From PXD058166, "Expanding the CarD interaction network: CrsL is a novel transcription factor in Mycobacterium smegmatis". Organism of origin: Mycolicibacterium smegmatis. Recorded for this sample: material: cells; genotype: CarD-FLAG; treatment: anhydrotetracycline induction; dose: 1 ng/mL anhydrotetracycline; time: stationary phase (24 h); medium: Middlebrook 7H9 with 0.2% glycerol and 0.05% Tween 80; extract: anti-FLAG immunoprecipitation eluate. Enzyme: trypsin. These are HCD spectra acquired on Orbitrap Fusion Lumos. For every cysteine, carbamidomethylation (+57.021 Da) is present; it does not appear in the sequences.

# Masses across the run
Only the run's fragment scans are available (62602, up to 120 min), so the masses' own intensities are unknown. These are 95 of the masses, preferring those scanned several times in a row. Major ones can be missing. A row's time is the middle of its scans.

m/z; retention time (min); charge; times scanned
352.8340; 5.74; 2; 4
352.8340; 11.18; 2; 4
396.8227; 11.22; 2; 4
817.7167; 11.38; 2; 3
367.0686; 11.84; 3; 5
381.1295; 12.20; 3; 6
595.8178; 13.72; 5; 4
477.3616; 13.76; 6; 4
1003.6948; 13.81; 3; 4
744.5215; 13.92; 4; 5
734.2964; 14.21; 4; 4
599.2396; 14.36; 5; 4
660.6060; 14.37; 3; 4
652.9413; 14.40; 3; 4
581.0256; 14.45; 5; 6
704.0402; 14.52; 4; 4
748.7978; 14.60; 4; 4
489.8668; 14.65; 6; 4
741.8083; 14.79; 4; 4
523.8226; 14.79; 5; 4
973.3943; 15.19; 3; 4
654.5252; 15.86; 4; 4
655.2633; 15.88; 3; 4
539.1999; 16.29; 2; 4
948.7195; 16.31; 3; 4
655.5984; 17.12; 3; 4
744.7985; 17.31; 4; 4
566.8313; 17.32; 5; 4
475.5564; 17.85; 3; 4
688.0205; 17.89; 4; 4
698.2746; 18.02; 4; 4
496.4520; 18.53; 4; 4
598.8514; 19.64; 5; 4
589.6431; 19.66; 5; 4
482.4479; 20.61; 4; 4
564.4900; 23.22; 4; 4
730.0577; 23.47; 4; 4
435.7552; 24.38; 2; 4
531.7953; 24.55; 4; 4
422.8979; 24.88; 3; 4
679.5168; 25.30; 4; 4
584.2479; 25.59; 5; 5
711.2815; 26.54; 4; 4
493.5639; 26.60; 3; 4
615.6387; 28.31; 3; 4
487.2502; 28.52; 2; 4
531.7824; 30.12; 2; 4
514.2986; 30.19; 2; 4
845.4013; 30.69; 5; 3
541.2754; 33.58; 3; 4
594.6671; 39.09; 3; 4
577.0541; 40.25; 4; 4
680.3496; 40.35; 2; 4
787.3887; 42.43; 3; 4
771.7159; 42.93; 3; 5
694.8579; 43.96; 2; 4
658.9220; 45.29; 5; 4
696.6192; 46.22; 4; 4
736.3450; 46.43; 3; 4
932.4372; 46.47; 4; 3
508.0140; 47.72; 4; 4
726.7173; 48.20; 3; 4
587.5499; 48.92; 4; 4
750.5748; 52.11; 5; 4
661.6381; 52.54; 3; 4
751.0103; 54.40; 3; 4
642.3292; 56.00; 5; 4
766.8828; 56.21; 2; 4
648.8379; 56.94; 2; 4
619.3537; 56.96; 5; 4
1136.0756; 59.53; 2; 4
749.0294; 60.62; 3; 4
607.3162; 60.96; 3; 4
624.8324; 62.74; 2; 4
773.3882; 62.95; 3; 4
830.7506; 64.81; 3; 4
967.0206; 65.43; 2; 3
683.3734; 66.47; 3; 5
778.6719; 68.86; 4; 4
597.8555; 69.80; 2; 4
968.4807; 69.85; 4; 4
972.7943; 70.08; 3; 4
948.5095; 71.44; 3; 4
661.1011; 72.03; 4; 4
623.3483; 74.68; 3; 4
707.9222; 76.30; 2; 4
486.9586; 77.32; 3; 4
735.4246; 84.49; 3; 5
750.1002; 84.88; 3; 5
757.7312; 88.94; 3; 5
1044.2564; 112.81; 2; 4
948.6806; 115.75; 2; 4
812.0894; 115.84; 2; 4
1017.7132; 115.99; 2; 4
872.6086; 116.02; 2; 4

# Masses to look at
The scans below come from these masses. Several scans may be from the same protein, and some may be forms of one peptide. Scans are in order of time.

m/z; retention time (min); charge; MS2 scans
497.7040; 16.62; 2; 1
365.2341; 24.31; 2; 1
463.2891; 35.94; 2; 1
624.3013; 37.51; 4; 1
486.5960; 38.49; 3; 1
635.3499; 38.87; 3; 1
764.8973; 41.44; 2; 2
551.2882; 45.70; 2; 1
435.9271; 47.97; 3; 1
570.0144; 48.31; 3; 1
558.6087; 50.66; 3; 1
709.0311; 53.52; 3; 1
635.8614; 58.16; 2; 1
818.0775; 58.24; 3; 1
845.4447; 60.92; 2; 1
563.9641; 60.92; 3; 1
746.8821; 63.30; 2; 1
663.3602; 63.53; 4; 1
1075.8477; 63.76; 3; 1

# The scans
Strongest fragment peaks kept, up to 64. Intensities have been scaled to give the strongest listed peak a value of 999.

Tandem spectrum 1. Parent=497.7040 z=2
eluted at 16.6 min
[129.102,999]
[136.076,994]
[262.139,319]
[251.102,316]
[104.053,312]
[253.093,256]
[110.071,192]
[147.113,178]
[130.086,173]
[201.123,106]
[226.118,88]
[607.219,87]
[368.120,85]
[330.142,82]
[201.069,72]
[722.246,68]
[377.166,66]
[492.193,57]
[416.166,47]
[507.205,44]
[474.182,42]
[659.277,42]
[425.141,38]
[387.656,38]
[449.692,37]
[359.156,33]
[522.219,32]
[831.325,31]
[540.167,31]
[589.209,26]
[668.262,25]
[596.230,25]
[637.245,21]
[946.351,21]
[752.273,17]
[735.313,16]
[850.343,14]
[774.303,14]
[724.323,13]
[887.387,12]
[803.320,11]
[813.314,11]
Peak assignments: 147.11 y1 | 262.14 y2 | 377.17 y3 | 492.19 y4 | 607.22 y5 | 129.10 y1-18 | 130.09 y1-17 | 359.16 y3-18 | 474.18 y4-18 | 589.21 y5-18
Sequence: [+42.0106]-FPTDDDDK - 99%
From: Trypsin (P00761, Sus scrofa), a common contaminant

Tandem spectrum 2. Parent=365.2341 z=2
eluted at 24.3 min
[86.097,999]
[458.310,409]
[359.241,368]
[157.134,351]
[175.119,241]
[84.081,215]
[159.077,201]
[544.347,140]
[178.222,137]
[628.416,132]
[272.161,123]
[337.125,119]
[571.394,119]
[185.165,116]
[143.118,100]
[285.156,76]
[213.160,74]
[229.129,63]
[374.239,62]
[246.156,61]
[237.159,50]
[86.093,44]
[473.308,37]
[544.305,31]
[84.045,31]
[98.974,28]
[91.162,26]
Peak assignments: 175.12 y1 | 246.16 y2 | 359.24 y3 | 458.31 y4 | 571.39 y5 | 628.42 y6 | 159.08 b2 | 272.16 b3 | 229.13 y2-17 | 185.17 int(LV-28) | 213.16 int(LV) | 86.10 immonium L/I
Sequence: TGLVLAR - 99%
From: NAD dependent epimerase/dehydratase (MSMEI_4183, I7FGV5)

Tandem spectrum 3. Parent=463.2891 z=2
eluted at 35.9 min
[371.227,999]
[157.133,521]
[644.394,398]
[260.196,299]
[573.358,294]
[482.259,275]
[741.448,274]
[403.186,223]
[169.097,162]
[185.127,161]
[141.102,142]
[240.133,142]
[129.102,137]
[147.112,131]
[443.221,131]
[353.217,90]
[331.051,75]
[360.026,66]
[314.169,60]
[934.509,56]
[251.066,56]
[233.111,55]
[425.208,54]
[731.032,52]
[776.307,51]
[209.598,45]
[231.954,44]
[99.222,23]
Peak assignments: 147.11 y1 | 260.20 y2 | 573.36 y5 | 644.39 y6 | 741.45 y7 | 371.23 y7(2+) | 185.13 b2 | 353.22 b4 | 129.10 y1-18 | 157.13 a2 | 141.10 int(PA-28) | 169.10 int(PA) | 240.13 int(PAA) | 314.17 int(ALE) | 482.26 int(PAALE)
Sequence: AIPAALEIK - 99%
From: NAD dependent epimerase/dehydratase (MSMEI_4183, I7FGV5)

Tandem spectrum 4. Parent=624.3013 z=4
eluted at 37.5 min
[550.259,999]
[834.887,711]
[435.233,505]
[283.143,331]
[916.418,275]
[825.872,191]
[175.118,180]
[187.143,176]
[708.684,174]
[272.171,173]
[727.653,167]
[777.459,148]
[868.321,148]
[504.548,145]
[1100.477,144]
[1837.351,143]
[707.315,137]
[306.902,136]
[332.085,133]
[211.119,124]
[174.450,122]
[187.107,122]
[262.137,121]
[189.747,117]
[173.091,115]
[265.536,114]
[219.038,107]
Peak assignments: 175.12 y1 | 272.17 y2 | 435.23 y3 | 550.26 y4 | 1100.48 b10 | 834.89 b16(2+) | 916.42 b17(2+) | 283.14 a2 | 173.09 int(AT)
Sequence: FYSQATGHAHPLTAADYLDYPR - 90%
From: Probable conserved transmembrane protein (MSMEG_6400, A0R625)

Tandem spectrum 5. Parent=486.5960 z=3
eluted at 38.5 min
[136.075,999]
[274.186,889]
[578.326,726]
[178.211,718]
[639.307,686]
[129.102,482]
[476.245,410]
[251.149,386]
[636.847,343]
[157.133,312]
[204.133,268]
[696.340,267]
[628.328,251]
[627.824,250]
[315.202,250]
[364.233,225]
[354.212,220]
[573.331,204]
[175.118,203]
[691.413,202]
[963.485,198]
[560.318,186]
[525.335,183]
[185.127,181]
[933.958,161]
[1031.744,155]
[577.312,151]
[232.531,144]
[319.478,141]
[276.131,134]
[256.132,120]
Peak assignments: 175.12 y1 | 274.19 y2 | 476.25 y4 | 639.31 y5 | 251.15 b2 | 364.23 b3 | 578.33 b5 | 691.41 b6 | 560.32 b5-18 | 136.08 immonium Y
Sequence: LHLVDLQYSDVR - 99%
From: Pup deamidase/depupylase (dop, A0QZ49)

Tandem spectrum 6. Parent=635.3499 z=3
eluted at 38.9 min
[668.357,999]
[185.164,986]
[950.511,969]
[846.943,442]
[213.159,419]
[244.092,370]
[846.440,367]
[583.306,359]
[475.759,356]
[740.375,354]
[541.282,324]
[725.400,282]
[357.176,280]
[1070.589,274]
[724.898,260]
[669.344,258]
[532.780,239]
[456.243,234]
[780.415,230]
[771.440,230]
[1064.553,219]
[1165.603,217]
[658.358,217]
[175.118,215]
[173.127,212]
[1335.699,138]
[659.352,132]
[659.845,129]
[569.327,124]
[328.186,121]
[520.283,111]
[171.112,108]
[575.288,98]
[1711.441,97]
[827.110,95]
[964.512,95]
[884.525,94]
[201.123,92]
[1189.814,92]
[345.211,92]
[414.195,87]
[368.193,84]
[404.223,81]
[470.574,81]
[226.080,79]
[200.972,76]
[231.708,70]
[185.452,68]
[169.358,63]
Peak assignments: 175.12 y1 | 404.22 y3 | 541.28 y4 | 669.34 y5 | 740.38 y6 | 950.51 y8 | 475.76 y8(2+) | 1064.55 y9 | 532.78 y9(2+) | 1165.60 y10 | 583.31 y10(2+) | 1335.70 y12 | 668.36 y12(2+) | 724.90 y13(2+) | 846.44 y15(2+) | 213.16 b2 | 328.19 b3 | 456.24 b4 | 569.33 b5 | 659.35 y12-18(2+) | 659.85 y12-17(2+) | 780.42 y14-17(2+) | 185.16 a2 | 171.11 int(IG) | 244.09 int(DQ) | 357.18 int(IDQ) | 414.20 int(DQIG) | 725.40 y13(2+) M+1 | 846.94 y15(2+) M+1
Sequence: VIDQIGLTNPLAQHTQR - 99%
From: Probable conserved transmembrane protein (MSMEG_6400, A0R625)

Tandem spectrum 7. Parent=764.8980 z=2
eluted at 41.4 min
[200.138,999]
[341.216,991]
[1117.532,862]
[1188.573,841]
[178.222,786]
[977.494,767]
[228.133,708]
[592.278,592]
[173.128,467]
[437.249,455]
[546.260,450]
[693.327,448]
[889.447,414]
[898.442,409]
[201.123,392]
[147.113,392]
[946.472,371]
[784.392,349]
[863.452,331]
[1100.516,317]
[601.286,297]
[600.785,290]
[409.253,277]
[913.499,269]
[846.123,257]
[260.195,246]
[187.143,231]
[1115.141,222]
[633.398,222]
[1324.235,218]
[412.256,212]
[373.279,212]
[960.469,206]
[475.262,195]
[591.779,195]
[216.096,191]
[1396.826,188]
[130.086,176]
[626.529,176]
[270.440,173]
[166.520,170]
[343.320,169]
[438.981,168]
Peak assignments: 546.26 y5 | 693.33 y6 | 889.45 y8 | 946.47 y9 | 1117.53 y11 | 1188.57 y12 | 228.13 b2 | 341.22 b3 | 412.26 b4 | 1100.52 y11-17 | 200.14 a2
Sequence: NLLAGNGPVFNAGER - 99%
From: Probable conserved transmembrane protein (MSMEG_6400, A0R625)

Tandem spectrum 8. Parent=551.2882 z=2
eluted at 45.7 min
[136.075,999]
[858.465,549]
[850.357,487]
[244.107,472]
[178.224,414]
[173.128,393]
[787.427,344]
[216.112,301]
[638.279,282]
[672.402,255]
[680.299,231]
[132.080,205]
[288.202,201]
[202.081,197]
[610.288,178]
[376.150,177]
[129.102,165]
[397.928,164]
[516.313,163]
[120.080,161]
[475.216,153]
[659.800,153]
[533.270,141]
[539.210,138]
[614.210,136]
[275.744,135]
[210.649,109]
Peak assignments: 288.20 y2 | 516.31 y4 | 672.40 y6 | 787.43 y7 | 858.47 y8 | 244.11 b2 | 216.11 a2
Sequence: GWADGVVELR - 99%
From: Proline--tRNA ligase (proS, A0QVM0)

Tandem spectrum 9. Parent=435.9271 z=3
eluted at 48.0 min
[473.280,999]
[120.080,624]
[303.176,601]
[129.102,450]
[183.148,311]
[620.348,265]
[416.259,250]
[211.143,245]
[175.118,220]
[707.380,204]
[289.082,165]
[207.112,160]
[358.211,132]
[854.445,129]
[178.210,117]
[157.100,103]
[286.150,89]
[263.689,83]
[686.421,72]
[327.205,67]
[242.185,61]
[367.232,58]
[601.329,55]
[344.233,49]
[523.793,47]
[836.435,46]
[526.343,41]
Peak assignments: 175.12 y1 | 303.18 y3 | 416.26 y4 | 473.28 y5 | 620.35 y6 | 707.38 y7 | 854.45 y8 | 242.19 b2 | 686.42 b6 | 286.15 y3-17 | 836.44 y8-18 | 523.79 y10-18(2+) | 183.15 int(PL-28) | 211.14 int(PL) | 358.21 int(PLF) | 120.08 immonium F
Sequence: LKPLFSFGLGAR - 99%
From: NAD dependent epimerase/dehydratase (MSMEI_4183, I7FGV5)

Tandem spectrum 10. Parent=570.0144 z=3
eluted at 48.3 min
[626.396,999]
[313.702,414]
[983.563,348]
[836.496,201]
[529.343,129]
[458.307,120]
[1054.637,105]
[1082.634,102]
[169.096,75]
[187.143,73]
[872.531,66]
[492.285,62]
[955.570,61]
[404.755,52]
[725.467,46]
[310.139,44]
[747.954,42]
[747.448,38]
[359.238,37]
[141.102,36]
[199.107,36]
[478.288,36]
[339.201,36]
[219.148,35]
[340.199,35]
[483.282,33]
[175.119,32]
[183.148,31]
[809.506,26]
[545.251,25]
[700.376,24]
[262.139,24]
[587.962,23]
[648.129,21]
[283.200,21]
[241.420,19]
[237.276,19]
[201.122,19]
Peak assignments: 175.12 y1 | 359.24 y3 | 458.31 y4 | 529.34 y5 | 626.40 y6 | 313.70 y6(2+) | 725.47 y7 | 872.53 y8 | 747.45 y14(2+) | 836.50 b8 | 983.56 b9 | 492.29 b9(2+) | 1082.63 b10 | 483.28 b9-18(2+) | 187.14 a2 | 955.57 a9 | 1054.64 a10 | 141.10 int(PA-28) | 169.10 int(PA) | 199.11 int(PT) | 339.20 int(PAVA) | 747.95 y14(2+) M+1
Sequence: TLGRPTPLFVPAVALR - 99%
From: NAD dependent epimerase/dehydratase (MSMEI_4183, I7FGV5)

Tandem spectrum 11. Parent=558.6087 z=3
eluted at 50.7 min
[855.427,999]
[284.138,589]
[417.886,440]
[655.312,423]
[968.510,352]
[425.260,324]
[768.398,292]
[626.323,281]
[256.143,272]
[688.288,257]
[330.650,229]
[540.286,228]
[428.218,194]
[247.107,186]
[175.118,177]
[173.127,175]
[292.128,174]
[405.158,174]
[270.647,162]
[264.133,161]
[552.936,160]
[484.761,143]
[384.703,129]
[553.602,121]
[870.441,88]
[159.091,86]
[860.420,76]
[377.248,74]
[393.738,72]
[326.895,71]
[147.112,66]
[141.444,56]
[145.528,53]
Peak assignments: 175.12 y1 | 425.26 y3 | 540.29 y4 | 270.65 y4(2+) | 655.31 y5 | 768.40 y6 | 384.70 y6(2+) | 855.43 y7 | 428.22 y7(2+) | 968.51 y8 | 484.76 y8(2+) | 626.32 y10(2+) | 417.89 y10(3+) | 292.13 b2 | 405.16 b3-18 | 688.29 b5-18 | 264.13 a2 | 552.94 p-17(3+) | 256.14 int(PW-28) | 284.14 int(PW) | 159.09 immonium W
Sequence: QYMPWISLDDHIR - 99%
From: NAD dependent epimerase/dehydratase (MSMEI_4183, I7FGV5)

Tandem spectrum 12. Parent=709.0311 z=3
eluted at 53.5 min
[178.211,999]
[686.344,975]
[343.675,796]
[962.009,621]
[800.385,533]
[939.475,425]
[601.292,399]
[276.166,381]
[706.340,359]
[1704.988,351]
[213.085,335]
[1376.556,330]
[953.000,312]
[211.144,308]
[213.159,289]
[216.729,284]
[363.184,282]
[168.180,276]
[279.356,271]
Peak assignments: 276.17 y2 | 686.34 y6 | 343.68 y6(2+) | 800.39 y7 | 213.16 b2
Sequence: LVTEQQVLDAVENPPTDTR - 60%
From: Pup deamidase/depupylase (dop, A0QZ49), if the peptide is right

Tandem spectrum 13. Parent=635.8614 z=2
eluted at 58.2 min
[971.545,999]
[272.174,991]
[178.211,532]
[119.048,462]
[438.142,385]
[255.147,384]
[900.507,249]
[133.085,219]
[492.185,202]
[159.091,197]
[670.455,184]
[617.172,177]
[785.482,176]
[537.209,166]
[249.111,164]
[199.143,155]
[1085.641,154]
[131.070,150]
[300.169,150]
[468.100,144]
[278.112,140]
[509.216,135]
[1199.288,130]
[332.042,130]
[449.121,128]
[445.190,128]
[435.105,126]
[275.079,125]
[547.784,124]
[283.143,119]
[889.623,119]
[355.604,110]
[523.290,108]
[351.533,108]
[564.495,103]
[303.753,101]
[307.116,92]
Peak assignments: 670.46 y6 | 785.48 y7 | 900.51 y8 | 971.55 y9 | 300.17 b2 | 272.17 a2 | 159.09 immonium W
Sequence: WIADDGLIVLR - 90%
From: Probable conserved transmembrane protein (MSMEG_6400, A0R625)

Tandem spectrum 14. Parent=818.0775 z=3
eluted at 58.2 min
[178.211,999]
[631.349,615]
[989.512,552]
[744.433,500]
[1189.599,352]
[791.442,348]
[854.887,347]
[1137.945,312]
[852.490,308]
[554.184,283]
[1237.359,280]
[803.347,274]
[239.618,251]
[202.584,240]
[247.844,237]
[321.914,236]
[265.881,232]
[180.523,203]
Peak assignments: 631.35 y6 | 744.43 y7 | 989.51 y9
Sequence: SSGPPPIVDADEVGAANMILTNGAR - 60%
From: Pup deamidase/depupylase (dop, A0QZ49), if the peptide is right

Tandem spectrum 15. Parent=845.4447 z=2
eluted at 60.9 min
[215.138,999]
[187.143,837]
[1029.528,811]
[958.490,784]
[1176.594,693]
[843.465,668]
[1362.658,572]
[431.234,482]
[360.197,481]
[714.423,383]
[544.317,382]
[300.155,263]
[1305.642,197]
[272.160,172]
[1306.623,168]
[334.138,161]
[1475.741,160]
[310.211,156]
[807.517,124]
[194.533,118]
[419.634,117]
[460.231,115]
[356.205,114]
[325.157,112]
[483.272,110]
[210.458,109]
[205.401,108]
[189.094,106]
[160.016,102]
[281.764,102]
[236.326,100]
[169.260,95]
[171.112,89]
Peak assignments: 360.20 y3 | 431.23 y4 | 544.32 y5 | 714.42 y7 | 843.47 y8 | 958.49 y9 | 1029.53 y10 | 1176.59 y11 | 1305.64 y12 | 1362.66 y13 | 1475.74 y14 | 215.14 b2 | 310.21 b3-18 | 187.14 a2 | 171.11 int(LG) | 300.16 int(LGE) | 334.14 int(GEF)
Sequence: TLLGEFADEGLLAGQR - 99%
From: NAD dependent epimerase/dehydratase (MSMEI_4183, I7FGV5)

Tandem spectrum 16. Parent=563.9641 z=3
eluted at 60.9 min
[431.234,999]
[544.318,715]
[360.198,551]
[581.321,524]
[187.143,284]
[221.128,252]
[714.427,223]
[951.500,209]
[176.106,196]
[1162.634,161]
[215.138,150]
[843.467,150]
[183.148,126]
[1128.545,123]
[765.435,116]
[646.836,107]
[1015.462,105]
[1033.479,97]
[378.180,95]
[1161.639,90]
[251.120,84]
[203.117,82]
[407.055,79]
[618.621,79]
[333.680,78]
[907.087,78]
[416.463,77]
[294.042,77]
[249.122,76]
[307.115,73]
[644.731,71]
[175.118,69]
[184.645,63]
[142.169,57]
Same neutral mass as scan 15, at another charge and at about the same time. The peaks in common include scan 15's b2, y3, y4, y5, y7 and y8.
Peak assignments: 175.12 y1 | 360.20 y3 | 431.23 y4 | 544.32 y5 | 714.43 y7 | 843.47 y8 | 215.14 b2 | 1033.48 b10 | 1015.46 b10-18 | 1128.55 b11-18 | 187.14 a2
Sequence: TLLGEFADEGLLAGQR - 99%
From: NAD dependent epimerase/dehydratase (MSMEI_4183, I7FGV5)

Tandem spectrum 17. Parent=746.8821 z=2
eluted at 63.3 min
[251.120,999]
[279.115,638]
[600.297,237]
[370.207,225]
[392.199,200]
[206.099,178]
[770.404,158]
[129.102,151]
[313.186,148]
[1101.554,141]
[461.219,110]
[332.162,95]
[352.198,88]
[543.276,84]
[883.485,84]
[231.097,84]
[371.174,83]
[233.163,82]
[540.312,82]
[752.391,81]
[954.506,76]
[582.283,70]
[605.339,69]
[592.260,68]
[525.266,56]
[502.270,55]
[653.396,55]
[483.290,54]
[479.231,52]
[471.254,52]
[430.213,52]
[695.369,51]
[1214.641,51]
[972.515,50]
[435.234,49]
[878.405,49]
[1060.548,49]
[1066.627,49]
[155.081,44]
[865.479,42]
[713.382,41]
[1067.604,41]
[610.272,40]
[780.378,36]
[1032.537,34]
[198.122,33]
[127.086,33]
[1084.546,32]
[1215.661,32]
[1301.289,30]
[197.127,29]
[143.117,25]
Peak assignments: no assignments
Sequence: not identified

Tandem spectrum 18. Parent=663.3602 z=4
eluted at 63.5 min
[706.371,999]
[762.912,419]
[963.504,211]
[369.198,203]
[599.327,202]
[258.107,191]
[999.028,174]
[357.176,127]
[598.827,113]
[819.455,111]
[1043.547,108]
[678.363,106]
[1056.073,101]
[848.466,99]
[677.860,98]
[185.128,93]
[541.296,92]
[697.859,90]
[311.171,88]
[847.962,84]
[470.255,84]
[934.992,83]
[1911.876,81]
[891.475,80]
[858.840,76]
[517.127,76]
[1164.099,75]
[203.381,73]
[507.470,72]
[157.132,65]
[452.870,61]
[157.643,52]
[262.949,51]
Peak assignments: 369.20 y3 | 598.83 y11(2+) | 677.86 y13(2+) | 706.37 y14(2+) | 762.91 y15(2+) | 819.46 y16(2+) | 847.96 y17(2+) | 891.48 y18(2+) | 934.99 y19(2+) | 963.50 y20(2+) | 999.03 y21(2+) | 258.11 b3 | 357.18 b4 | 470.26 b5 | 541.30 b6 | 697.86 y14-17(2+) | 157.13 int(IA-28) | 185.13 int(IA) | 678.36 y13(2+) M+1 | 848.47 y17(2+) M+1
Sequence: ADAVIAIAGSSGLIGSALTSALRADGHR - 99%
From: NAD dependent epimerase/dehydratase (MSMEI_4183, I7FGV5)

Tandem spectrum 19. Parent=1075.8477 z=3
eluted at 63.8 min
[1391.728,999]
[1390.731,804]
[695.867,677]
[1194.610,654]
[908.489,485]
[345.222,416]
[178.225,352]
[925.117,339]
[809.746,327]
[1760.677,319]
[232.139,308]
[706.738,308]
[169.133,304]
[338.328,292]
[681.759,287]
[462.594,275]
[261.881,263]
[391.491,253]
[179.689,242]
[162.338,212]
Peak assignments: 232.14 y2 | 345.22 y3 | 908.49 y8 | 1194.61 y11 | 1390.73 y13 | 695.87 y13(2+) | 1391.73 y13 M+1
Sequence: FTMDNDTMSGPVNVTGPAPVTNAEFTSVLGR - 60%
From: NAD dependent epimerase/dehydratase (MSMEI_4183, I7FGV5), if the peptide is right

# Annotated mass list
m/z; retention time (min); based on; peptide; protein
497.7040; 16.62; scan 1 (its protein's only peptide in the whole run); [+42.0106]-FPTDDDDK; Trypsin (P00761) of Sus scrofa, a contaminant (rests on one peptide)
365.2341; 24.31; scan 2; TGLVLAR; NAD dependent epimerase/dehydratase (I7FGV5)
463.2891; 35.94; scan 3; AIPAALEIK; NAD dependent epimerase/dehydratase (I7FGV5)
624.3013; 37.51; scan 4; FYSQATGHAHPLTAADYLDYPR; Probable conserved transmembrane protein (A0R625)
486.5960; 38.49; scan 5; LHLVDLQYSDVR; dop
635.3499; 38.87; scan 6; VIDQIGLTNPLAQHTQR; Probable conserved transmembrane protein (A0R625)
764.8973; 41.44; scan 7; NLLAGNGPVFNAGER; Probable conserved transmembrane protein (A0R625)
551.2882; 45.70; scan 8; GWADGVVELR; proS
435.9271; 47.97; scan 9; LKPLFSFGLGAR; NAD dependent epimerase/dehydratase (I7FGV5)
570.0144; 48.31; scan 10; TLGRPTPLFVPAVALR; NAD dependent epimerase/dehydratase (I7FGV5)
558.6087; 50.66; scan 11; QYMPWISLDDHIR; NAD dependent epimerase/dehydratase (I7FGV5)
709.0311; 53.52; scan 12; LVTEQQVLDAVENPPTDTR (uncertain); dop, if the peptide is right
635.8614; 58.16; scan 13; WIADDGLIVLR; Probable conserved transmembrane protein (A0R625)
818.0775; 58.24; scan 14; SSGPPPIVDADEVGAANMILTNGAR (uncertain); dop, if the peptide is right
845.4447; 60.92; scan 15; TLLGEFADEGLLAGQR; NAD dependent epimerase/dehydratase (I7FGV5)
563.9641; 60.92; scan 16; TLLGEFADEGLLAGQR; NAD dependent epimerase/dehydratase (I7FGV5)
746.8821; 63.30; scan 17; no label; -
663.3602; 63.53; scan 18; ADAVIAIAGSSGLIGSALTSALRADGHR; NAD dependent epimerase/dehydratase (I7FGV5)
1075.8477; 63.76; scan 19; FTMDNDTMSGPVNVTGPAPVTNAEFTSVLGR (uncertain); NAD dependent epimerase/dehydratase (I7FGV5), if the peptide is right

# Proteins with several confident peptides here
- Scans 2, 3, 9, 10, 11, 15, 16 and 18: 7 peptides of NAD dependent epimerase/dehydratase (MSMEI_4183, I7FGV5). These scans cover residues 2-29, 162-168, 176-187, 193-205 and 240-280 of its 302 residues. Scan 19 may belong here too.
- Scans 4, 6, 7 and 13: 4 peptides of Probable conserved transmembrane protein (MSMEG_6400, A0R625). These scans cover residues 25-35, 39-53, 425-446 and 516-532 of its 645 residues.